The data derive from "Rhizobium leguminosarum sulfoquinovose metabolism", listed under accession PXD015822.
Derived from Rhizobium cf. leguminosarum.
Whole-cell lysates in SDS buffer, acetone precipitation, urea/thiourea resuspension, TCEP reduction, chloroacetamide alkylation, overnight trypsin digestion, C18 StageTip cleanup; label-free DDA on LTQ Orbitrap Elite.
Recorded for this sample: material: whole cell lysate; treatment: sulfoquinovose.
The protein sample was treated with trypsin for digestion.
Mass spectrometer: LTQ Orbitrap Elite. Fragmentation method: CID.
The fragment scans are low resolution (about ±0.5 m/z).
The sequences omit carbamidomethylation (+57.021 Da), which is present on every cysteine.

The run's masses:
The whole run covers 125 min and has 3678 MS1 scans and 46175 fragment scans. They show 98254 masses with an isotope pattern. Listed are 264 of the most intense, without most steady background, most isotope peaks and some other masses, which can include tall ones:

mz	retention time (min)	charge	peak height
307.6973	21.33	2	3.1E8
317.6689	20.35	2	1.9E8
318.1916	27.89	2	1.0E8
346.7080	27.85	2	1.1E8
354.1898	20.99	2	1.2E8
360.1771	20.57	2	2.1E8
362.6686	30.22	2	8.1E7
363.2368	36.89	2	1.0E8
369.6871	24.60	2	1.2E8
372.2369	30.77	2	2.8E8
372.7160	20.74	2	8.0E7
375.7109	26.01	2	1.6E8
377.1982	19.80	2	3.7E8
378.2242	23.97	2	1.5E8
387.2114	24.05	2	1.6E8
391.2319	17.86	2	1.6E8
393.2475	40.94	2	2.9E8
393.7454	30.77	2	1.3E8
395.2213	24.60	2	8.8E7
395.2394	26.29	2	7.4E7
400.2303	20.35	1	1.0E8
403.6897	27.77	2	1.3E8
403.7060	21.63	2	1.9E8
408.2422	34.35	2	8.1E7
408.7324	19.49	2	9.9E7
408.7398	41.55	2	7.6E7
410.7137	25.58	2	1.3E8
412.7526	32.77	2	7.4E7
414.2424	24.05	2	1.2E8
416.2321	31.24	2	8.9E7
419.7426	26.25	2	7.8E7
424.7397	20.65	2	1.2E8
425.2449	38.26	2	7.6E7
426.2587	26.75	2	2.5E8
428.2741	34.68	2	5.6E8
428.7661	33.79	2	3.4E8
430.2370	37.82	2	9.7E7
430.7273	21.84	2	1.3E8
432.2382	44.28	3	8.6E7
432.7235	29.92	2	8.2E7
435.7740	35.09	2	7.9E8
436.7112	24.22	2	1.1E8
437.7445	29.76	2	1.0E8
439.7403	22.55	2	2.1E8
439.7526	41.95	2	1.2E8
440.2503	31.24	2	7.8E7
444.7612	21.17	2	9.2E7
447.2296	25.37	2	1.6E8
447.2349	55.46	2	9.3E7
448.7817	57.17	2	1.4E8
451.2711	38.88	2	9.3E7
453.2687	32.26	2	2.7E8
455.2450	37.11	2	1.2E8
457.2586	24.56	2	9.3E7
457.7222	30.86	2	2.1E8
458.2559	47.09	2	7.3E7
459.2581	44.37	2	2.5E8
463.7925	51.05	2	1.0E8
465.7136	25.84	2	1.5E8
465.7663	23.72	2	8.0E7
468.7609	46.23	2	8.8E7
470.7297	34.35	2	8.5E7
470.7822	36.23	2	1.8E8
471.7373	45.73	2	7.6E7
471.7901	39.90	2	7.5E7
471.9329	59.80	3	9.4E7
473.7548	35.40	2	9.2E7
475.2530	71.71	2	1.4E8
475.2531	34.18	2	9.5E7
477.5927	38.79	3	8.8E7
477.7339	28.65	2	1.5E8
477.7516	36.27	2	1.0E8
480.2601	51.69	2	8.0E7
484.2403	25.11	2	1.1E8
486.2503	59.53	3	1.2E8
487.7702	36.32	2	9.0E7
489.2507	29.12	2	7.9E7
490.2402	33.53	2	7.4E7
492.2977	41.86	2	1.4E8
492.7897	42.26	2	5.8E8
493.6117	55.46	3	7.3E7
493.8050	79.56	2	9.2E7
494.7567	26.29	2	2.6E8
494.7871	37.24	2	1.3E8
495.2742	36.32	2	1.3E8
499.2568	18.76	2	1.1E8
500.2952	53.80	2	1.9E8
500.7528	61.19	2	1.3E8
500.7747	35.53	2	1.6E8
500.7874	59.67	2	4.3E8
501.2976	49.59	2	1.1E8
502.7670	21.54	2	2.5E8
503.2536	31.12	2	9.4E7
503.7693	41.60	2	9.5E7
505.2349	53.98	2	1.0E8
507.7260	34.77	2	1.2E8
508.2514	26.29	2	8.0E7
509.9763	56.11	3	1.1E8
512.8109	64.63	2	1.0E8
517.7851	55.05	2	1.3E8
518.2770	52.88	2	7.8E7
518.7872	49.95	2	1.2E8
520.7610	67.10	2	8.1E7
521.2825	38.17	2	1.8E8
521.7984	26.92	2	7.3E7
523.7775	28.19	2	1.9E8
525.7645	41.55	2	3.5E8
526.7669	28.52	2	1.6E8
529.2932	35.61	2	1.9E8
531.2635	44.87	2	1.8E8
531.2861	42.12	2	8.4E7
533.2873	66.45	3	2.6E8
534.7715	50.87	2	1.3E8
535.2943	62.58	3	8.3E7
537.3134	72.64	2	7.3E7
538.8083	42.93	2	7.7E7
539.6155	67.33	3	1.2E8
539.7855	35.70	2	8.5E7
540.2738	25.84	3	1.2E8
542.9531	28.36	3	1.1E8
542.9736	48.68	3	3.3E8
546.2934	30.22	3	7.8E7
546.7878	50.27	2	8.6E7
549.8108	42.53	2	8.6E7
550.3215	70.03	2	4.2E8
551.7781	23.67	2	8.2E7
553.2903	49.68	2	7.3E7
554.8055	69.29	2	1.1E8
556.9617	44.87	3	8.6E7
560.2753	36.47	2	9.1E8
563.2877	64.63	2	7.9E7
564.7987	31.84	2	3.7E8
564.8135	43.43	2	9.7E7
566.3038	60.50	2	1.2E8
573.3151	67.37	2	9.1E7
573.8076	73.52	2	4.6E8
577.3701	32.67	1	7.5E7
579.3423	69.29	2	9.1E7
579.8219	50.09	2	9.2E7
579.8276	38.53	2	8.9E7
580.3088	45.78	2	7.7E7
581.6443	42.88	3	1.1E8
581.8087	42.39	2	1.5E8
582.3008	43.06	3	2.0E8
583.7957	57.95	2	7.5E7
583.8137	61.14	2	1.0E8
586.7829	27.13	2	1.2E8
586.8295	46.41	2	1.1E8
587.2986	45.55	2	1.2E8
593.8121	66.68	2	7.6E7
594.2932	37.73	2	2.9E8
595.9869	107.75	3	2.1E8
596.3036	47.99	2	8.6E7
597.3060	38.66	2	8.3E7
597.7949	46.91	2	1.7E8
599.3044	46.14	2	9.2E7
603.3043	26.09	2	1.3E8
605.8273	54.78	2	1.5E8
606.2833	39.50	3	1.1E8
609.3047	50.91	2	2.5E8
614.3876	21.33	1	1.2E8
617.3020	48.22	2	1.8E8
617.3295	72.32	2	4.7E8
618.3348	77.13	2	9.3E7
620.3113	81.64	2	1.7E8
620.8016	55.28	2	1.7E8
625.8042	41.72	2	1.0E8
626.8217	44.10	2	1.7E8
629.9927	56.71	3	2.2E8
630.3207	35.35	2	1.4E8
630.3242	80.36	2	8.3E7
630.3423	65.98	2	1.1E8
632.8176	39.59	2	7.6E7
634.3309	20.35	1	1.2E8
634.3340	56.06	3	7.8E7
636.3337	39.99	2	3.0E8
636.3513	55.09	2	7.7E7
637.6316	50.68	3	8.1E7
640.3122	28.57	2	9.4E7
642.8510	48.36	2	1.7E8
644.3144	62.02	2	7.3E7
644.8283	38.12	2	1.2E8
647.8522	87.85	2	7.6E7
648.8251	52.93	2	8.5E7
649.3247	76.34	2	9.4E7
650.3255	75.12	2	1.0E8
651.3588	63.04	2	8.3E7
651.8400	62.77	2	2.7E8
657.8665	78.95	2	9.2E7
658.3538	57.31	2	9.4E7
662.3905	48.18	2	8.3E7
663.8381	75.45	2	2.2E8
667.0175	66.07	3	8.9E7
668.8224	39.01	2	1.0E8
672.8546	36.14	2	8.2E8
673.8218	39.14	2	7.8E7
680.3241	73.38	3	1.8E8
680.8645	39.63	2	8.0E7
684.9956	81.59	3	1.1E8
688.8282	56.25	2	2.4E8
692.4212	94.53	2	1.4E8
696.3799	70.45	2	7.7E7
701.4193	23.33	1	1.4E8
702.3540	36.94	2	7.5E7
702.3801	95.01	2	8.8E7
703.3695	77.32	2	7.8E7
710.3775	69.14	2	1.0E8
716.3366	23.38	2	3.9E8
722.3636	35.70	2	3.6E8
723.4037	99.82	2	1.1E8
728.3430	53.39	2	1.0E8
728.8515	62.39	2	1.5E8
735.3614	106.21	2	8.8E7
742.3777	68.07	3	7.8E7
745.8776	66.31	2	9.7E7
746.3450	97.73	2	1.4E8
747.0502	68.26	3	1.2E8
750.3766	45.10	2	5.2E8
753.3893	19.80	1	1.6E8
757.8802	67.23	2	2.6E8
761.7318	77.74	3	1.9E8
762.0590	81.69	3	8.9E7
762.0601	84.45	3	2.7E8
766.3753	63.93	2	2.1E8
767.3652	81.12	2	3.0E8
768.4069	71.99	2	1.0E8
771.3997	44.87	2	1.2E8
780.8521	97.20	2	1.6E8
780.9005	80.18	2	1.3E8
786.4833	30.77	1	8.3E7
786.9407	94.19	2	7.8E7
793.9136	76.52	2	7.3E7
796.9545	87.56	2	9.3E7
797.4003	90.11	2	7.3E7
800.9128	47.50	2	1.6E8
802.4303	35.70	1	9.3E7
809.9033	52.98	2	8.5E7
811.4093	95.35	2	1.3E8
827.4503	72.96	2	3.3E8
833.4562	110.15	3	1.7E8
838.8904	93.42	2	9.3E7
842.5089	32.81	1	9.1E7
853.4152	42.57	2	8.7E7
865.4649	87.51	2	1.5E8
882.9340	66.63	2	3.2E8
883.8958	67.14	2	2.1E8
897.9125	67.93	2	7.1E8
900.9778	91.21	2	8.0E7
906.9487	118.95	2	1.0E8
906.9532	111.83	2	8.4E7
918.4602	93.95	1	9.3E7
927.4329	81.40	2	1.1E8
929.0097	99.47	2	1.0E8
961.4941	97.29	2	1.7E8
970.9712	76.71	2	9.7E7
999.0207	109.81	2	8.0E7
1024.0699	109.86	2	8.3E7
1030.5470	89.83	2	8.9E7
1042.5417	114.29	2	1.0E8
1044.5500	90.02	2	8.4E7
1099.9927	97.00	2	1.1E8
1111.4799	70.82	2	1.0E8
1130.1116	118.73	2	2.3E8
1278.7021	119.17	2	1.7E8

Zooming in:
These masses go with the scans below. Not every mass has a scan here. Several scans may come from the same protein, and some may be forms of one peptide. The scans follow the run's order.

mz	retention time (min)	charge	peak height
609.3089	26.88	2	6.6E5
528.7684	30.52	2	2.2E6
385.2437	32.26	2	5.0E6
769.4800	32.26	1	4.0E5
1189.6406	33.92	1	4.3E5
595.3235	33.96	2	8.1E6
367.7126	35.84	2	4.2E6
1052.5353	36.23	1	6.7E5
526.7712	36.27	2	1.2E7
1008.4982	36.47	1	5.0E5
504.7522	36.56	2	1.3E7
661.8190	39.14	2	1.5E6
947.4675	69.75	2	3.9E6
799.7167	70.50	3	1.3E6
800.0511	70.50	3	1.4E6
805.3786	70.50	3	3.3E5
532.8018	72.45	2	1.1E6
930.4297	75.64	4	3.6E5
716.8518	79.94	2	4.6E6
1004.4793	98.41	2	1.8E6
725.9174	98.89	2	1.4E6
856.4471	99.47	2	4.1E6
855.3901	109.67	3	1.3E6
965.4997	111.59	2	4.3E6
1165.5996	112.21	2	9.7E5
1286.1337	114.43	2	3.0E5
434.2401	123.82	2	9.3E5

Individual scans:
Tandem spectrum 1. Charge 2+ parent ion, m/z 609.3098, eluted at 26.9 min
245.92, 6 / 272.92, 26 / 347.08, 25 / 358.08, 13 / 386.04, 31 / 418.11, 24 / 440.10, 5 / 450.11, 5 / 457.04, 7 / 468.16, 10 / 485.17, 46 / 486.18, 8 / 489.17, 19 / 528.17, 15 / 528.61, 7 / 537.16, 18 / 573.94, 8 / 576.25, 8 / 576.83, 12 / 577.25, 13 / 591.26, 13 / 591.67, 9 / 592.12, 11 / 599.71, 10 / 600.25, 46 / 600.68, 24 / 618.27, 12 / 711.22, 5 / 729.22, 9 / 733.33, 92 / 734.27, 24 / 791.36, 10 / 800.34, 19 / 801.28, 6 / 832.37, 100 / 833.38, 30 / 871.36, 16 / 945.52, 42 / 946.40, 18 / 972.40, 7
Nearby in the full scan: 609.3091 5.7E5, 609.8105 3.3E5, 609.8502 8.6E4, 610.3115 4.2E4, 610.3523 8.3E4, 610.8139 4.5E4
Candidate sequences: {"SGQIVDEAATAR": "confident"}
Source protein: Cell division protein FtsX (A4A59_01005, A0A154INF8, Rhizobium leguminosarum)
Marked peaks: {"y8": 832.37, "y7": 733.33, "b5": 485.17, "y9": 945.52, "b4": 386.04, "y8 M+1": 833.38, "b3": 272.92, "y3": 347.08, "y7 M+1": 734.27, "y4": 418.11, "b8": 800.34, "y5": 489.17, "y9 M+1": 946.40, "y10++": 537.16, "b9": 871.36, "a4 or y7-H2O++": 358.08, "y6": 618.27, "b5-NH3": 468.16, "b7": 729.22, "b5 M+1": 486.18, "a5": 457.04, "b10": 972.40, "b8 M+1": 801.28, "y2": 245.92, "b7-H2O": 711.22}

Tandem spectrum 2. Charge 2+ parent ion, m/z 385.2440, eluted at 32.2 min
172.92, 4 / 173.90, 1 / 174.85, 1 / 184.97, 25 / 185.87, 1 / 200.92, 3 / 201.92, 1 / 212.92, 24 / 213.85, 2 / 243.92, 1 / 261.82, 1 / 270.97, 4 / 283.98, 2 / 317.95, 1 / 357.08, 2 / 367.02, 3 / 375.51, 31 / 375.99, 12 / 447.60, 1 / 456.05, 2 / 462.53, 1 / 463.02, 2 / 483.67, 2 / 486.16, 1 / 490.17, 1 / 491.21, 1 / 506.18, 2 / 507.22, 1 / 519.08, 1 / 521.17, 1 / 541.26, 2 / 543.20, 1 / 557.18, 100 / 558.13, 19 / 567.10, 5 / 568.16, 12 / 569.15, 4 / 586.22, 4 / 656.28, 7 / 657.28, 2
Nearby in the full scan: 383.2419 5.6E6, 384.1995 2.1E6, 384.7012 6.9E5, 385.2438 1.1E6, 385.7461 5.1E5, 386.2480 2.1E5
Candidate sequences: {"IVAELPK": "fairly confident"}
Source protein: ATP-binding cassette domain-containing protein (GR204_16875, A0A6P0B717, Rhizobium leguminosarum)
Marked peaks: {"y5": 557.18, "a2": 184.97, "b2": 212.92, "y5 M+1": 558.13, "precursor-H2O++": 375.99, "y6": 656.28, "b3": 283.98, "y6 M+1": 657.28}

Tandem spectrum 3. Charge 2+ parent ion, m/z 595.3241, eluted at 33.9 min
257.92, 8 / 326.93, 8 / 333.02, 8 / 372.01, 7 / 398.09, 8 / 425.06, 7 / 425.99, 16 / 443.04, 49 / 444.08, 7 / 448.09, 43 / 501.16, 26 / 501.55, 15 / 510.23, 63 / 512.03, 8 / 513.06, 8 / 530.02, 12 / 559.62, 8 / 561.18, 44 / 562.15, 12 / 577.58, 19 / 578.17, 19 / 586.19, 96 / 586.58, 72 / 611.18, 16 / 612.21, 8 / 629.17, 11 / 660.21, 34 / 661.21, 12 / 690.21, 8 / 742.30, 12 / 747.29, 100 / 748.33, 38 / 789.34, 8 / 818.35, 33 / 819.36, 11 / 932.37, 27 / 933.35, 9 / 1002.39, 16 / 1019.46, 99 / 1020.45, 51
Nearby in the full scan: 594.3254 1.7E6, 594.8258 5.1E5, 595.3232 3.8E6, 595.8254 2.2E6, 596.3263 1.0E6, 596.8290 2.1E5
Candidate sequences: {"AVSNASVIDSVK": "confident"}
Source protein: ATP-binding cassette domain-containing protein (GR204_16875, A0A6P0B717, Rhizobium leguminosarum)
Marked peaks: {"y7": 747.29, "y10": 1019.46, "precursor-H2O++": 586.19, "y10++": 510.23, "y10 M+1": 1020.45, "b5": 443.04, "y5": 561.18, "y4": 448.09, "y7 M+1": 748.33, "y6": 660.21, "y8": 818.35, "y9": 932.37, "y10-H2O++": 501.16, "b5-NH3": 425.99, "y10-NH3": 1002.39, "b7-H2O": 611.18, "b8": 742.30, "y5 M+1": 562.15, "y6 M+1": 661.21, "b6": 530.02, "b7": 629.17, "y8 M+1": 819.36, "y9 M+1": 933.35, "b6-NH3": 513.06, "b6-H2O": 512.03, "y3": 333.02, "y11++": 559.62, "b3": 257.92, "b5-H2O": 425.06, "b4": 372.01, "b5 M+1": 444.08}

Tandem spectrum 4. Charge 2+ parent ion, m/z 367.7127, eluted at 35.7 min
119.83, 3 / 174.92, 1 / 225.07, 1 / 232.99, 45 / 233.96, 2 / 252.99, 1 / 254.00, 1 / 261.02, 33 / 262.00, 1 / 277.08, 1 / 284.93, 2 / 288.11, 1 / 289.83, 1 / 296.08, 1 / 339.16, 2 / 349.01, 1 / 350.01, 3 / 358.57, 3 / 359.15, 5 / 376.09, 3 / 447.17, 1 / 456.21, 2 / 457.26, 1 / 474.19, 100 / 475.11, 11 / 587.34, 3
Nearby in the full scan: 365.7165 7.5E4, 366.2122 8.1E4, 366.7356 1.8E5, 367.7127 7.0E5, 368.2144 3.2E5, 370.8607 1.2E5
Candidate sequences: no peptide assigned

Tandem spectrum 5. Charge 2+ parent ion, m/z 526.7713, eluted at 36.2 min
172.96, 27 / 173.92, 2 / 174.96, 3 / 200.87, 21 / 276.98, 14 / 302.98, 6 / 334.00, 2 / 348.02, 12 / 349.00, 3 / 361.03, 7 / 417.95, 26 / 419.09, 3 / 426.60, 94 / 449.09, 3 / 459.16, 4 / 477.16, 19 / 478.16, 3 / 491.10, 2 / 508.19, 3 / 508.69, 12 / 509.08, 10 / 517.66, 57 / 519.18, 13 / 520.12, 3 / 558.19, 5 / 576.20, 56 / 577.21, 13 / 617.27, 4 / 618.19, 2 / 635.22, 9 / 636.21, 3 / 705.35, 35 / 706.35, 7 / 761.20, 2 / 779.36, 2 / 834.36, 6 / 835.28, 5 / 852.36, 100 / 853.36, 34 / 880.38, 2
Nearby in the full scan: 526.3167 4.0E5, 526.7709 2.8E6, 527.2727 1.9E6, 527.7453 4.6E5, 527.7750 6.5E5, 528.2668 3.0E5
Candidate sequences: {"SIFEGTGSVR": "confident"}
Source protein: Acyl-[acyl-carrier-protein]--UDP-N-acetylglucosamine O-acyltransferase (lpxA, A0A179BFQ5, Rhizobium leguminosarum)
Marked peaks: {"y8": 852.36, "y8++": 426.60, "precursor-H2O++": 517.66, "y6": 576.20, "y7": 705.35, "y8 M+1": 853.36, "a2": 172.96, "y4": 417.95, "b2": 200.87, "b4": 477.16, "y6 M+1": 577.21, "y5": 519.18, "b3": 348.02, "b6": 635.22, "y7 M+1": 706.35, "y3": 361.03, "y8-H2O": 834.36, "y6-H2O": 558.19, "b6-H2O": 617.27, "b4-H2O": 459.16, "b6 M+1": 636.21, "a4": 449.09, "b4 M+1": 478.16, "y4 M+1": 419.09, "y5 M+1": 520.12, "y1": 174.96, "b8-H2O": 761.20, "b6-H2O M+1": 618.19, "b8": 779.36}

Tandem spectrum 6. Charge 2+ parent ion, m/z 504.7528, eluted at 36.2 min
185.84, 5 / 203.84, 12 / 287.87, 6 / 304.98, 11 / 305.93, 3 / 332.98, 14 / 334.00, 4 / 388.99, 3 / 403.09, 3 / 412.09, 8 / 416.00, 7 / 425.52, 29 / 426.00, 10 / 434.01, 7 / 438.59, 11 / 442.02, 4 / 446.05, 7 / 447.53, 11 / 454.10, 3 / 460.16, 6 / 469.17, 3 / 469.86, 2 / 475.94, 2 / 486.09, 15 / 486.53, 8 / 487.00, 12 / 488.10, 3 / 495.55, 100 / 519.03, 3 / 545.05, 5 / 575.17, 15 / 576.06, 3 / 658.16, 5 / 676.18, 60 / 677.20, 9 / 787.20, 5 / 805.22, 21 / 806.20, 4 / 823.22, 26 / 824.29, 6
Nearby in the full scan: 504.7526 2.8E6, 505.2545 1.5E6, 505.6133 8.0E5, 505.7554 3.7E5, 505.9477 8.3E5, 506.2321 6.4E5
Candidate sequences: {"GGAFTELEGK": "confident"}
Source protein: Uncharacterized protein (A4A59_13645, A0A154IMC1, Rhizobium leguminosarum)
Marked peaks: {"precursor-H2O++": 495.55, "y6": 676.18, "y7": 823.22, "b8": 805.22, "y5": 575.17, "b4 or y3": 332.98, "y2": 203.84, "y8-H2O++": 438.59, "a4": 304.98, "y8++": 447.53, "y6 M+1": 677.20, "y7++": 412.09, "y4": 446.05, "b5-H2O": 416.00, "b5": 434.01, "y7 M+1": 824.29, "b8-H2O": 787.20, "b3": 185.84, "b6-H2O": 545.05, "y5 M+1": 576.06}

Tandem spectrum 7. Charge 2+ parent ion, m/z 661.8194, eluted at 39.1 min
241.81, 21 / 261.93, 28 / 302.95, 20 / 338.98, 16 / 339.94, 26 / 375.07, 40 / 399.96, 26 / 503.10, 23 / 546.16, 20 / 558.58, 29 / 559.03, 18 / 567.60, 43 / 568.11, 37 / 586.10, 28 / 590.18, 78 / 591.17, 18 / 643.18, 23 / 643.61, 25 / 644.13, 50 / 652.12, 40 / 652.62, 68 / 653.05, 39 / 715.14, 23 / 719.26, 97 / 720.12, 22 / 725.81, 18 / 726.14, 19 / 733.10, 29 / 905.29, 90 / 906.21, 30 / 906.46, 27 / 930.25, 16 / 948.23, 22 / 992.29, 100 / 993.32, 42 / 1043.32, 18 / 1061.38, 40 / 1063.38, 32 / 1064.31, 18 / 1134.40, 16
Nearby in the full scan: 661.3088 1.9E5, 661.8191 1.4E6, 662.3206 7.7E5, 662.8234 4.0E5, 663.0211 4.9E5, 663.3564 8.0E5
Candidate sequences: {"STAASWESQISR": "confident"}
Source protein: Cell division protein FtsX (A4A59_01005, A0A154INF8, Rhizobium leguminosarum)
Marked peaks: {"y8": 992.29, "y6": 719.26, "y7": 905.29, "y5": 590.18, "precursor-H2O++": 652.62, "y10++": 567.60, "y8 M+1": 993.32, "y3": 375.07, "b10": 1061.38, "y9": 1063.38, "y7 M+1": 906.21, "b7": 733.10, "y10-H2O++": 558.58, "y2": 261.93, "b6-H2O": 586.10, "b5-H2O": 399.96, "y4": 503.10, "b7-H2O": 715.14, "b9": 948.23, "y6 M+1": 720.12, "a4": 302.95, "y9 M+1": 1064.31, "y5 M+1": 591.17, "b10-H2O": 1043.32, "y10": 1134.40, "b9-H2O": 930.25}

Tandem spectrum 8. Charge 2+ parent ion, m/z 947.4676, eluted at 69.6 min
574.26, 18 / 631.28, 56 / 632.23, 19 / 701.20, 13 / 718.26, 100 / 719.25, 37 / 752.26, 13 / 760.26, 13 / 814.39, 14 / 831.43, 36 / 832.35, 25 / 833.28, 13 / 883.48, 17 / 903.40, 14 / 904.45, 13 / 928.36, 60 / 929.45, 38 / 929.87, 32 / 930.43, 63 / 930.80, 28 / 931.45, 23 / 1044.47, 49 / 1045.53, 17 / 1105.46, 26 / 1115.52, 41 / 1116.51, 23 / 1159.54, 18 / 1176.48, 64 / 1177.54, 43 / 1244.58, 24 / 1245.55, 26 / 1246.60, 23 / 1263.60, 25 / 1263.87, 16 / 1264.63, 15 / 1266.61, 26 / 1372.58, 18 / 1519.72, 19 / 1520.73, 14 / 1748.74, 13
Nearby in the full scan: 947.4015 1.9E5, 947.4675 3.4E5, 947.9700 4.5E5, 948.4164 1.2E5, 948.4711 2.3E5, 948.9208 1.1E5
Candidate sequences: {"SSSIFQEAVNLSGGNQQK": "confident"}
Source protein: ATP-binding cassette domain-containing protein (GR204_16875, A0A6P0B717, Rhizobium leguminosarum)
Marked peaks: {"y7": 718.26, "b11": 1176.48, "y9-NH3": 928.36, "y6": 631.28, "y10": 1044.47, "b11 M+1": 1177.54, "y11": 1115.52, "y9-NH3 M+1": 929.45, "y7 M+1": 719.25, "y8": 831.43, "b12-H2O": 1245.55, "b12": 1263.60, "y12": 1244.58, "y11 M+1": 1116.51, "b12-H2O M+1": 1246.60, "y14": 1519.72, "y13": 1372.58, "b11-NH3": 1159.54, "y5": 574.26, "y10 M+1": 1045.53, "y8-NH3": 814.39, "y14 M+1": 1520.73, "y7-NH3": 701.20, "y14++": 760.26}

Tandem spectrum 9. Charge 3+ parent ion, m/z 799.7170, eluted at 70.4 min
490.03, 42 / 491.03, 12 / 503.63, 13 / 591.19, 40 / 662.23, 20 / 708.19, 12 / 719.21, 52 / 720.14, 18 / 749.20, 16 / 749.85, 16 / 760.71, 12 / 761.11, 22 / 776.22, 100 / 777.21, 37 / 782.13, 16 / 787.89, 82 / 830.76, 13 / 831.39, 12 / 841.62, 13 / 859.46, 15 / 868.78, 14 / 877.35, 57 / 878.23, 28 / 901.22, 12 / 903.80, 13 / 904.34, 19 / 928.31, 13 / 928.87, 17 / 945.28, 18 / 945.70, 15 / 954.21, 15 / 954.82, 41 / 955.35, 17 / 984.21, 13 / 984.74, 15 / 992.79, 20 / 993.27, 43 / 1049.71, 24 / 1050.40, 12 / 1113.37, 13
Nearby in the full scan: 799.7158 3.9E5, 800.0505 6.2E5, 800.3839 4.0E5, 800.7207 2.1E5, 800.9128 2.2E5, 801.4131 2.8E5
Candidate sequences: {"EGLIESSGKPDEMFTGGATPAFR": "confident"}
Source protein: Histidine/lysine/arginine/ornithine ABC transporter ATP-binding protein (BA011_31175, A0A1B1CL06, Rhizobium leguminosarum)
Marked peaks: {"y8": 776.22, "y9": 877.35, "y7": 719.21, "y19++": 993.27, "y4": 490.03, "b19++": 954.82, "y5": 591.19, "y8 M+1": 777.21, "y9 M+1": 878.23, "y20++": 1049.71, "y6": 662.23, "y7 M+1": 720.14, "b19-H2O++": 945.28, "y14++": 749.20, "b17++": 868.78, "y16++": 841.62, "b16-H2O++": 830.76, "y18++": 928.31, "b18++": 903.80, "b11": 1113.37, "b14++": 760.71, "b9": 901.22, "y4 M+1": 491.03}

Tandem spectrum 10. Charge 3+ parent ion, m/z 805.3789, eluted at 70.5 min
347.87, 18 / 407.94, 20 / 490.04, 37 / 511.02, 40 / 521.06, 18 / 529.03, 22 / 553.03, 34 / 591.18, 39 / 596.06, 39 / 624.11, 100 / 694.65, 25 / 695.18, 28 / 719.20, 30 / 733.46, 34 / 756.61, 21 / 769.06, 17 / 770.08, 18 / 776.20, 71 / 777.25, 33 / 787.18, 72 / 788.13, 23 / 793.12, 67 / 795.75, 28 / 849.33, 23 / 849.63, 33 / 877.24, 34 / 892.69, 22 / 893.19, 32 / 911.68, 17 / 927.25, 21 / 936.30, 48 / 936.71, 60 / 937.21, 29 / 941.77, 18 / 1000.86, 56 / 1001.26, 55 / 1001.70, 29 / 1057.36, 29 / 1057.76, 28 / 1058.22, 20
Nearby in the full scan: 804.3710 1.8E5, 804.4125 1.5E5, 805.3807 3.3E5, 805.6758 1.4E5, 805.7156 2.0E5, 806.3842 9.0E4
Candidate sequences: {"EGLIESSGKPDEM[+15.9949]FTGGATPAFR with an M+1 precursor": "fairly confident"}
Source protein: Histidine/lysine/arginine/ornithine ABC transporter ATP-binding protein (BA011_31175, A0A1B1CL06, Rhizobium leguminosarum)
Marked peaks: {"y8": 776.20, "y18++": 936.71, "y19++": 1000.86, "y5": 591.18, "y4": 490.04, "y9": 877.24, "y16++": 849.63, "y8 M+1": 777.25, "y17++": 893.19, "y7": 719.20, "y20++": 1057.36, "b13++": 695.18, "y14++": 756.61, "y18-H2O++": 927.25, "b14++": 769.06, "b18++": 911.68}

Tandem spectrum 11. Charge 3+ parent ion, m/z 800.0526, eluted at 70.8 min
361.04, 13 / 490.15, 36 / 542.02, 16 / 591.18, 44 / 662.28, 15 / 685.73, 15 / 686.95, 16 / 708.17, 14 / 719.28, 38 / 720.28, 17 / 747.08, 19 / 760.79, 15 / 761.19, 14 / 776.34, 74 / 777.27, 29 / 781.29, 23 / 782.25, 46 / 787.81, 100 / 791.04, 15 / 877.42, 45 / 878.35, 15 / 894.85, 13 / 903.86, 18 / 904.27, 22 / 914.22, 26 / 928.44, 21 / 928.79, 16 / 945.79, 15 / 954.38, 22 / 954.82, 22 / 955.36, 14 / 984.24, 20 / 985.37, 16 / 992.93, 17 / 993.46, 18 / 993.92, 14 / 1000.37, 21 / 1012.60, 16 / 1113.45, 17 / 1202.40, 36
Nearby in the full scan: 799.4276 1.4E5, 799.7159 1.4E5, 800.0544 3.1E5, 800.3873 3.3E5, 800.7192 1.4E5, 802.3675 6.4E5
Candidate sequences: {"EGLIESSGKPDEMFTGGATPAFR with an M+1 precursor": "fairly confident"}
Source protein: Histidine/lysine/arginine/ornithine ABC transporter ATP-binding protein (BA011_31175, A0A1B1CL06, Rhizobium leguminosarum)
Marked peaks: {"y8": 776.34, "y9": 877.42, "y5": 591.18, "y7": 719.28, "y4": 490.15, "y8 M+1": 777.27, "b19++": 954.38, "b18++": 904.27, "y18++": 928.44, "b11": 1113.45, "y19++": 992.93, "y7 M+1": 720.28, "y6": 662.28, "y9 M+1": 878.35, "b14++": 760.79, "b19-NH3++ or b19-H2O++": 945.79, "b18-H2O++": 894.85}

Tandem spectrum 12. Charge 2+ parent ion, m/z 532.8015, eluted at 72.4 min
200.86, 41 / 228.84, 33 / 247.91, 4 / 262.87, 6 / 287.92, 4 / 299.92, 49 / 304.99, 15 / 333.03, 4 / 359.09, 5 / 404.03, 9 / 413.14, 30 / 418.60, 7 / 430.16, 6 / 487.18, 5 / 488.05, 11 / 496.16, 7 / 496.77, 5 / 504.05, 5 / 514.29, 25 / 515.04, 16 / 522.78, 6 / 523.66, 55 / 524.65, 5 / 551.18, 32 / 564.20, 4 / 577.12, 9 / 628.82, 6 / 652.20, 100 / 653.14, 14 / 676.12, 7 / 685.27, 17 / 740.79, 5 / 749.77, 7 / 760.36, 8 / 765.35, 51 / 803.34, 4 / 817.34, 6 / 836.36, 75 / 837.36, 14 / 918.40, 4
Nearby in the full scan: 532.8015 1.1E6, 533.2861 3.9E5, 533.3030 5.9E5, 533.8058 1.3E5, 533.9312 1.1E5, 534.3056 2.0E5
Candidate sequences: {"DLALTFVGTK": "confident"}
Source protein: Cell division protein FtsX (A4A59_01005, A0A154INF8, Rhizobium leguminosarum)
Marked peaks: {"y6": 652.20, "y8": 836.36, "precursor-H2O++": 523.66, "y7": 765.35, "b3": 299.92, "a2": 200.86, "b2": 228.84, "y5": 551.18, "b4": 413.14, "b5": 514.29, "y3": 304.99, "y8 M+1": 837.36, "y6 M+1": 653.14, "y4": 404.03, "b7": 760.36, "y8++": 418.60, "b5-H2O": 496.16, "b8": 817.34, "b9": 918.40, "y2": 247.91, "y3-NH3": 287.92}

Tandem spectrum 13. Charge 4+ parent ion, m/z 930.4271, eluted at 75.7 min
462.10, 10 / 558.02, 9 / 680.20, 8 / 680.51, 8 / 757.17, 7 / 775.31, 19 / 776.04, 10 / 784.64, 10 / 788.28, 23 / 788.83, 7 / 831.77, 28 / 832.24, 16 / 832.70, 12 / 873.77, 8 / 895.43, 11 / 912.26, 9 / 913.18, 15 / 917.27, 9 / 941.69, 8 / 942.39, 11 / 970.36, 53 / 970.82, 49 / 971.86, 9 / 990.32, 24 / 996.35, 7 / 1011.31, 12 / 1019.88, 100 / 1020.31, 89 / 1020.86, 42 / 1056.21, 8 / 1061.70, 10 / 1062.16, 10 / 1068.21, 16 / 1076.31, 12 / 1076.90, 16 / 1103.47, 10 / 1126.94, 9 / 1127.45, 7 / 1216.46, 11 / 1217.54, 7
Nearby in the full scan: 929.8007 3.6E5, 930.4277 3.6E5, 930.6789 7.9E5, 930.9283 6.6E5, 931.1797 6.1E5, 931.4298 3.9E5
Candidate sequences: {"EGVTMNTGTADFGGQTIVGDNNLFLANSHVAHDCR": "fairly confident"}
Source protein: Acyl-[acyl-carrier-protein]--UDP-N-acetylglucosamine O-acyltransferase (lpxA, A0A179BFQ5, Rhizobium leguminosarum)
Marked peaks: {"y18++": 1019.88, "y17++": 970.36, "y19++": 1076.90, "y20++": 1126.94, "y18+++": 680.51, "y6": 757.17, "y28+++": 996.35}

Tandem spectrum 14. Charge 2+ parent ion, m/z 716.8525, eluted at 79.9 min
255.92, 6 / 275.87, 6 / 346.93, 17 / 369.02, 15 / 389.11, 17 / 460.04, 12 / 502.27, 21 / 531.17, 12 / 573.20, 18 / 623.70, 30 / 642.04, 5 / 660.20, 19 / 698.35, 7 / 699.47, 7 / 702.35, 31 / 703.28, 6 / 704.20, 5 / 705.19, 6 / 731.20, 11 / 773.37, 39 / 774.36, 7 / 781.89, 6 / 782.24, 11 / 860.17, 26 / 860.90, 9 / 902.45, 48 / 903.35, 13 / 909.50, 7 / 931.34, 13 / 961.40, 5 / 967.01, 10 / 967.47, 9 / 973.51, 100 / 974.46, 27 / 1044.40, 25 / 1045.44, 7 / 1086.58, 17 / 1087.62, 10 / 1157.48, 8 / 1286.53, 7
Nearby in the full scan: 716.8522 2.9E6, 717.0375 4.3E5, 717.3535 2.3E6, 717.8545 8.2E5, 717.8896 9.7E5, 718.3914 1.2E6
Candidate sequences: {"ADCIAEAEALLEK": "confident"}
Source protein: Histidine/lysine/arginine/ornithine ABC transporter ATP-binding protein (BA011_31175, A0A1B1CL06, Rhizobium leguminosarum)
Marked peaks: {"y9": 973.51, "y8": 902.45, "y7": 773.37, "y6": 702.35, "y11++": 623.70, "y9 M+1": 974.46, "b8": 860.17, "b10": 1044.40, "y4": 502.27, "b6": 660.20, "y5": 573.20, "y3": 389.11, "y10": 1086.58, "b3": 346.93, "b9": 931.34, "y8 M+1": 903.35, "b4": 460.04, "b5": 531.17, "b7": 731.20, "y10 M+1": 1087.62, "b11": 1157.48, "b10 M+1": 1045.44, "y7 M+1": 774.36, "b12": 1286.53}

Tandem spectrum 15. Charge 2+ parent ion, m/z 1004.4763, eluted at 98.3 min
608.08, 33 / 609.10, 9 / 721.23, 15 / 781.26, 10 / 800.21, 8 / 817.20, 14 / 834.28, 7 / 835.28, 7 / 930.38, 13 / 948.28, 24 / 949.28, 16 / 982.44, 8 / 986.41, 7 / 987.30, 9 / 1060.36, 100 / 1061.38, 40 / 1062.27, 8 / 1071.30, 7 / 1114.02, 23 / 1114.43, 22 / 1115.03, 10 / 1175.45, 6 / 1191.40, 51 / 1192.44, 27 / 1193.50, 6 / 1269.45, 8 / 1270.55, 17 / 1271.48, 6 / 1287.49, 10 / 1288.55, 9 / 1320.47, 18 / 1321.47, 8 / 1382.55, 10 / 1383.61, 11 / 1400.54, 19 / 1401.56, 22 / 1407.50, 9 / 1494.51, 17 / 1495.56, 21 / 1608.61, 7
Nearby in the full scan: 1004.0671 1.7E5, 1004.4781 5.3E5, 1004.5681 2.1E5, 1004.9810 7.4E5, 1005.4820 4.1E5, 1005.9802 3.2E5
Candidate sequences: {"GVLMISSEMPELLGTCDR": "fairly confident"}
Source protein: ATP-binding cassette domain-containing protein (GR204_16875, A0A6P0B717, Rhizobium leguminosarum)
Marked peaks: {"y9": 1060.36, "y10": 1191.40, "y9 M+1": 1061.38, "y5": 608.08, "y10 M+1": 1192.44, "b9": 948.28, "b13": 1400.54, "y11": 1320.47, "y13": 1494.51, "b9 M+1": 949.28, "y6": 721.23, "b8 or y7-NH3": 817.20, "b9-H2O": 930.38, "b12": 1287.49, "b13-H2O": 1382.55, "y5 M+1": 609.10, "b12 M+1": 1288.55, "y12": 1407.50, "b8-NH3": 800.21, "y11 M+1": 1321.47, "b12-H2O": 1269.45, "y7": 834.28}

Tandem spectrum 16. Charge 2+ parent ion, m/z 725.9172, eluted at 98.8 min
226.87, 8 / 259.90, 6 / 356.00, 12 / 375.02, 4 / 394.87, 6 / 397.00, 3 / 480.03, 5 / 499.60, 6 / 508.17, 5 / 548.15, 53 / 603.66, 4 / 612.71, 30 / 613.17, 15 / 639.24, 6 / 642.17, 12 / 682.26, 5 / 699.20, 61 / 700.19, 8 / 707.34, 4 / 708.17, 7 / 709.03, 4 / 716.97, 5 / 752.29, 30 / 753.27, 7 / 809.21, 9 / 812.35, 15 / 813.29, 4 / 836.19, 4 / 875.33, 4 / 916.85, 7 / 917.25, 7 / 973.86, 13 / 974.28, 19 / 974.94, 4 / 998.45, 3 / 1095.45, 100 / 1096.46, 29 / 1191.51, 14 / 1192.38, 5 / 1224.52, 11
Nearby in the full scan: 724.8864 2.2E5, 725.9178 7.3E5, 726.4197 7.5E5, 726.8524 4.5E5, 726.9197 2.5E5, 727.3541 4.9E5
Candidate sequences: {"LLEPWLGPGLDLK": "confident"}
Source protein: Cell division protein FtsX (A4A59_01005, A0A154INF8, Rhizobium leguminosarum)
Marked peaks: {"y10": 1095.45, "y7": 699.20, "y10++": 548.15, "b6": 752.29, "y11++": 612.71, "y10 M+1": 1096.46, "y8": 812.35, "b11": 1191.51, "y6": 642.17, "b3": 356.00, "y11": 1224.52, "b7": 809.21, "b2": 226.87, "y7 M+1": 700.19, "b6 M+1": 753.27, "y9++": 499.60, "y2": 259.90, "b5": 639.24, "y7-NH3": 682.26, "precursor-H2O++": 716.97, "b11 M+1": 1192.38, "y11-H2O++": 603.66, "y3": 375.02, "y8 M+1": 813.29, "y9": 998.45}

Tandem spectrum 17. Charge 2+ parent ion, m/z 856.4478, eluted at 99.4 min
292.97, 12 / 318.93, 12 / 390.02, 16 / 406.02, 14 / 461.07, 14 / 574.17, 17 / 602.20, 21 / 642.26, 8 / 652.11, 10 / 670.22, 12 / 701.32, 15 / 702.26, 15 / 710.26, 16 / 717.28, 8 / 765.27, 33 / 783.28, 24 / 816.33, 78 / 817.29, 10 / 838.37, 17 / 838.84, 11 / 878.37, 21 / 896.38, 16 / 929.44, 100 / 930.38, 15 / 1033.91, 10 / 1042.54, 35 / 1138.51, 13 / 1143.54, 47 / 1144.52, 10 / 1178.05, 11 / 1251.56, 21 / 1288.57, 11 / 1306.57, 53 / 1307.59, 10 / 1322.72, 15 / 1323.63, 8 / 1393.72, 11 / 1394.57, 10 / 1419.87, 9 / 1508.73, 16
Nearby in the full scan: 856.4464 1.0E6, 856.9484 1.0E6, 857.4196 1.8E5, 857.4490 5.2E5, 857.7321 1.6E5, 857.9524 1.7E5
Candidate sequences: {"YEIYTIINQLAADGK": "confident"}
Source protein: ATP-binding cassette domain-containing protein (GR204_16875, A0A6P0B717, Rhizobium leguminosarum)
Marked peaks: {"y9": 929.44, "y8": 816.33, "y12": 1306.57, "y11": 1143.54, "y10": 1042.54, "b6-H2O": 765.27, "b6": 783.28, "b10": 1251.56, "b7-H2O": 878.37, "y6": 574.17, "b13": 1508.73, "b7": 896.38, "y4": 390.02, "y13++": 710.26, "y9 M+1": 930.38, "y7": 702.26, "y13-H2O++": 701.32, "b11": 1322.72, "y5": 461.07, "b3": 406.02, "b9": 1138.51, "b2": 292.97, "b5": 670.22, "y3": 318.93, "y12-H2O": 1288.57, "b12": 1393.72, "y11 M+1": 1144.52, "b5-H2O": 652.11, "y12 M+1": 1307.59, "y8 M+1": 817.29, "b12 M+1": 1394.57, "y13": 1419.87, "a5": 642.26, "b11 M+1": 1323.63}

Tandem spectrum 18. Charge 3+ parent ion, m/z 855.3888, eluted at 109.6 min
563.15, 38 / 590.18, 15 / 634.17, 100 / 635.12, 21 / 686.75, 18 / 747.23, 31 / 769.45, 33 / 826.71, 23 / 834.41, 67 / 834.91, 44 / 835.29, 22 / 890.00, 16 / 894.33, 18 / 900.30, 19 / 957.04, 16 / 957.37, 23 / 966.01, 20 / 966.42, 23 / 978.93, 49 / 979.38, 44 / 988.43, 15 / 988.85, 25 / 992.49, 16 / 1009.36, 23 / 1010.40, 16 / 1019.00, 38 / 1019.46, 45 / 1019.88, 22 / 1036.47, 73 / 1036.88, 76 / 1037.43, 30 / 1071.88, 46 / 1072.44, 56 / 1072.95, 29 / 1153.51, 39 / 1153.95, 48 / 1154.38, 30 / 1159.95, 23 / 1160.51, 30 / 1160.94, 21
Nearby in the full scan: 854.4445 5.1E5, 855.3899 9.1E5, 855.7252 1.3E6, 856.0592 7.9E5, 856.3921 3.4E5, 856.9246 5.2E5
Candidate sequences: {"EEYADCEPVVHILDFIAADSDR": "confident"}
Source protein: Acyl-[acyl-carrier-protein]--UDP-N-acetylglucosamine O-acyltransferase (lpxA, A0A179BFQ5, Rhizobium leguminosarum)
Marked peaks: {"y6": 634.17, "y18++": 1036.47, "y15++": 834.41, "y19++": 1072.44, "y17++": 978.93, "y20++": 1153.95, "y5": 563.15, "y20+++ or b13-H2O++": 769.45, "y7": 747.23, "y9": 1009.36, "y6 M+1": 635.12, "b16++": 966.01, "b15-H2O++": 900.30, "y12++": 686.75, "y8": 894.33, "y16-H2O++": 890.00, "b16-H2O++": 957.04, "b17-H2O++ or y9-NH3": 992.49, "y9 M+1": 1010.40, "b5-H2O": 590.18}

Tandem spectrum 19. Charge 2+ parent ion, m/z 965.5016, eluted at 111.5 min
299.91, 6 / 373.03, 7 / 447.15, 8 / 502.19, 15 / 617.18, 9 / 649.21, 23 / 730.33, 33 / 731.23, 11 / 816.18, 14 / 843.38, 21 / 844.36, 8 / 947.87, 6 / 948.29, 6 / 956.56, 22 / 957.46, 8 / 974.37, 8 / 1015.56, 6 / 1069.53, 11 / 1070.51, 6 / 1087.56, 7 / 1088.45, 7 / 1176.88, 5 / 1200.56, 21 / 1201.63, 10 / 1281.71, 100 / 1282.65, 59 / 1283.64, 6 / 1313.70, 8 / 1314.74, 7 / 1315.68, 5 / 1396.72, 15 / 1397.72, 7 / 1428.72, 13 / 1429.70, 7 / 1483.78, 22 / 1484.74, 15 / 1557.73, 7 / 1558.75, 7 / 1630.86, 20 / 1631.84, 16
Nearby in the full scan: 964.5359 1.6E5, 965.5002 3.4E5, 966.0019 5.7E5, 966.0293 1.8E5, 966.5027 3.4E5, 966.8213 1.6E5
Candidate sequences: {"WLFSDPDILILDEPTR": "confident"}
Source protein: ATP-binding cassette domain-containing protein (GR204_16875, A0A6P0B717, Rhizobium leguminosarum)
Marked peaks: {"y11": 1281.71, "y11 M+1": 1282.65, "y6": 730.33, "b5": 649.21, "y13": 1483.78, "y7": 843.38, "b10": 1200.56, "y14": 1630.86, "y14 M+1": 1631.84, "y4": 502.19, "y12": 1396.72, "y13 M+1": 1484.74, "y14++": 816.18, "b12": 1428.72, "y6 M+1": 731.23, "y9": 1069.53, "b10 M+1": 1201.63, "y5": 617.18, "y7 M+1": 844.36, "b3": 447.15, "b11": 1313.70, "b8": 974.37, "y12 M+1": 1397.72, "b12 M+1": 1429.70, "b9": 1087.56, "b11 M+1": 1314.74, "y3": 373.03, "b13": 1557.73, "b13 M+1": 1558.75}

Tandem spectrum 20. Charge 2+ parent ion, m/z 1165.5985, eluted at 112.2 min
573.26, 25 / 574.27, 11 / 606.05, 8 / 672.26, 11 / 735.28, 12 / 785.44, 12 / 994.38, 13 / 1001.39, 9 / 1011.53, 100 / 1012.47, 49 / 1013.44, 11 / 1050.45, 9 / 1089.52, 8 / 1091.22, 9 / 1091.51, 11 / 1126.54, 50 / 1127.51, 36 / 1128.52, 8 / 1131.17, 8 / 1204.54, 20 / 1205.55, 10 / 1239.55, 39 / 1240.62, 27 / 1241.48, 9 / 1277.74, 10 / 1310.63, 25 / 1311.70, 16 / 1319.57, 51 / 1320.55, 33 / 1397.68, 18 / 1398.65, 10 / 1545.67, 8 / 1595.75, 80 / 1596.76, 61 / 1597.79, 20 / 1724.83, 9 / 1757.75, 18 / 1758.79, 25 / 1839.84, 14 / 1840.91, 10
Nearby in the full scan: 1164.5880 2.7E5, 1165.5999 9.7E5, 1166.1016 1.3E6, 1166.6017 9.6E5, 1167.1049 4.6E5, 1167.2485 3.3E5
Candidate sequences: {"VMLFDEPTSALDPELVGEVLR": "confident"}
Source protein: Histidine/lysine/arginine/ornithine ABC transporter ATP-binding protein (BA011_31175, A0A1B1CL06, Rhizobium leguminosarum)
Marked peaks: {"y9": 1011.53, "y15": 1595.75, "y15 M+1": 1596.76, "b12": 1319.57, "y10": 1126.54, "y9 M+1": 1012.47, "y11": 1239.55, "y10 M+1": 1127.51, "b12 M+1": 1320.55, "y11 M+1": 1240.62, "y12": 1310.63, "y5": 573.26, "b16 M+1": 1758.79, "b11": 1204.54, "b16": 1757.75, "y13": 1397.68, "y12 M+1": 1311.70, "y17": 1839.84, "b6": 735.28, "y7": 785.44, "y5 M+1": 574.27, "y6": 672.26, "b10": 1091.51, "y13 M+1": 1398.65, "b11 M+1": 1205.55, "y17 M+1": 1840.91, "y16": 1724.83, "y19++": 1050.45, "b14": 1545.67, "b5": 606.05}

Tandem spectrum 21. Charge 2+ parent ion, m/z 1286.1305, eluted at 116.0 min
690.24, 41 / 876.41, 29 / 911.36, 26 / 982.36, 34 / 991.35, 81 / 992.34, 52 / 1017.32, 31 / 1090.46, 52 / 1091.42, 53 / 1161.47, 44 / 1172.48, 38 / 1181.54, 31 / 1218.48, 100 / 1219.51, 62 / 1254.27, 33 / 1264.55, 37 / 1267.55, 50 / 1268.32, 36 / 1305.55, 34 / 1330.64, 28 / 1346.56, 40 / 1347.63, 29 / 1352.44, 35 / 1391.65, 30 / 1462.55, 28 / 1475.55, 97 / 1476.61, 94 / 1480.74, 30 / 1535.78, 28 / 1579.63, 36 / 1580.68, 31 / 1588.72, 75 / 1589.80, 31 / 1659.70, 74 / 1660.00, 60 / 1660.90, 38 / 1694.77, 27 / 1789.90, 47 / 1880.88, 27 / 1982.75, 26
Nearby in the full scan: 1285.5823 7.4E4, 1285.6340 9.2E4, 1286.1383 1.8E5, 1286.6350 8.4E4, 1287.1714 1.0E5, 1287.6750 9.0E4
Candidate sequences: unknown

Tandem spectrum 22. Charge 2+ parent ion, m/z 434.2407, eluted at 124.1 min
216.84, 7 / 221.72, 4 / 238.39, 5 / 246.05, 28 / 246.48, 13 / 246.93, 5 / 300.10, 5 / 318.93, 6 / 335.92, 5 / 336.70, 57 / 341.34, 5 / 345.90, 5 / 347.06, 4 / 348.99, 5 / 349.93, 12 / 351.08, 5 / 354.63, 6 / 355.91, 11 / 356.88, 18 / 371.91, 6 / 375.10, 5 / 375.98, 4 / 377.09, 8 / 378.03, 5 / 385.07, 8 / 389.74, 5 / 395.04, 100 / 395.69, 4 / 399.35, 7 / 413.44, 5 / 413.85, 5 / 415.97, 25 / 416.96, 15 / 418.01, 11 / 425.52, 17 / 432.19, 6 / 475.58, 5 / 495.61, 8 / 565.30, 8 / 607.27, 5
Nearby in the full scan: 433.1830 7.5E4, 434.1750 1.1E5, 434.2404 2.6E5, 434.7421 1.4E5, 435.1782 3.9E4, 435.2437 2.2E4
Candidate sequences: no reliable match

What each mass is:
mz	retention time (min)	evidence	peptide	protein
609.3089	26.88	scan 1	SGQIVDEAATAR	Cell division protein FtsX (A0A154INF8)
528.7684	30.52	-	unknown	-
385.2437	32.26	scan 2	IVAELPK	ATP-binding cassette domain-containing protein (A0A6P0B717)
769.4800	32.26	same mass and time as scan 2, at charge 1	IVAELPK	ATP-binding cassette domain-containing protein (A0A6P0B717)
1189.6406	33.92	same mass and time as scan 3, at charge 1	AVSNASVIDSVK	ATP-binding cassette domain-containing protein (A0A6P0B717)
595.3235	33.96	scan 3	AVSNASVIDSVK	ATP-binding cassette domain-containing protein (A0A6P0B717)
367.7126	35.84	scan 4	unknown	-
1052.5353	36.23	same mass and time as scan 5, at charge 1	SIFEGTGSVR	lpxA
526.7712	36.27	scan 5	SIFEGTGSVR	lpxA
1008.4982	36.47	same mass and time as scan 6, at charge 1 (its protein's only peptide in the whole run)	GGAFTELEGK	Uncharacterized protein (A0A154IMC1) (rests on one peptide)
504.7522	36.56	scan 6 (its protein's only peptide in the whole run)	GGAFTELEGK	Uncharacterized protein (A0A154IMC1) (rests on one peptide)
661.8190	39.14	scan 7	STAASWESQISR	Cell division protein FtsX (A0A154INF8)
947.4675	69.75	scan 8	SSSIFQEAVNLSGGNQQK	ATP-binding cassette domain-containing protein (A0A6P0B717)
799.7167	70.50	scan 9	EGLIESSGKPDEMFTGGATPAFR	Histidine/lysine/arginine/ornithine ABC transporter ATP-binding protein (A0A1B1CL06)
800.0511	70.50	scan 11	EGLIESSGKPDEMFTGGATPAFR with an M+1 precursor	Histidine/lysine/arginine/ornithine ABC transporter ATP-binding protein (A0A1B1CL06)
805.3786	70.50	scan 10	EGLIESSGKPDEM[+15.9949]FTGGATPAFR with an M+1 precursor	Histidine/lysine/arginine/ornithine ABC transporter ATP-binding protein (A0A1B1CL06)
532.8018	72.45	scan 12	DLALTFVGTK	Cell division protein FtsX (A0A154INF8)
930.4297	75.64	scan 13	EGVTMNTGTADFGGQTIVGDNNLFLANSHVAHDCR	lpxA
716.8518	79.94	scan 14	ADCIAEAEALLEK	Histidine/lysine/arginine/ornithine ABC transporter ATP-binding protein (A0A1B1CL06)
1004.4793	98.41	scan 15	GVLMISSEMPELLGTCDR	ATP-binding cassette domain-containing protein (A0A6P0B717)
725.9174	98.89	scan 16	LLEPWLGPGLDLK	Cell division protein FtsX (A0A154INF8)
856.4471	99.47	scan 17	YEIYTIINQLAADGK	ATP-binding cassette domain-containing protein (A0A6P0B717)
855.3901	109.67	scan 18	EEYADCEPVVHILDFIAADSDR	lpxA
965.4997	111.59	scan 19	WLFSDPDILILDEPTR	ATP-binding cassette domain-containing protein (A0A6P0B717)
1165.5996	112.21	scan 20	VMLFDEPTSALDPELVGEVLR	Histidine/lysine/arginine/ornithine ABC transporter ATP-binding protein (A0A1B1CL06)
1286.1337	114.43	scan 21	unknown	-
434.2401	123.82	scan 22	unknown	-

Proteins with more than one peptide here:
- Scans 1, 7, 12 and 16: 4 peptides of Cell division protein FtsX (A4A59_01005, A0A154INF8, Rhizobium leguminosarum). These scans cover residues 65-76 and 99-133 of its 337 residues.
- Scans 2, 3, 8, 15, 17 and 19: 6 peptides of ATP-binding cassette domain-containing protein (GR204_16875, A0A6P0B717, Rhizobium leguminosarum). These scans cover residues 372-383, 399-416, 422-437, 445-477 and 486-492 of its 512 residues.
- Scans 5, 13 and 18: 3 peptides of Acyl-[acyl-carrier-protein]--UDP-N-acetylglucosamine O-acyltransferase (lpxA, A0A179BFQ5, Rhizobium leguminosarum). These scans cover residues 96-130, 223-232 and 240-261 of its 272 residues.
- Scans 9, 10, 11, 14 and 20: 3 peptides of Histidine/lysine/arginine/ornithine ABC transporter ATP-binding protein (BA011_31175, A0A1B1CL06, Rhizobium leguminosarum). These scans cover residues 126-138, 172-192 and 226-248 of its 258 residues.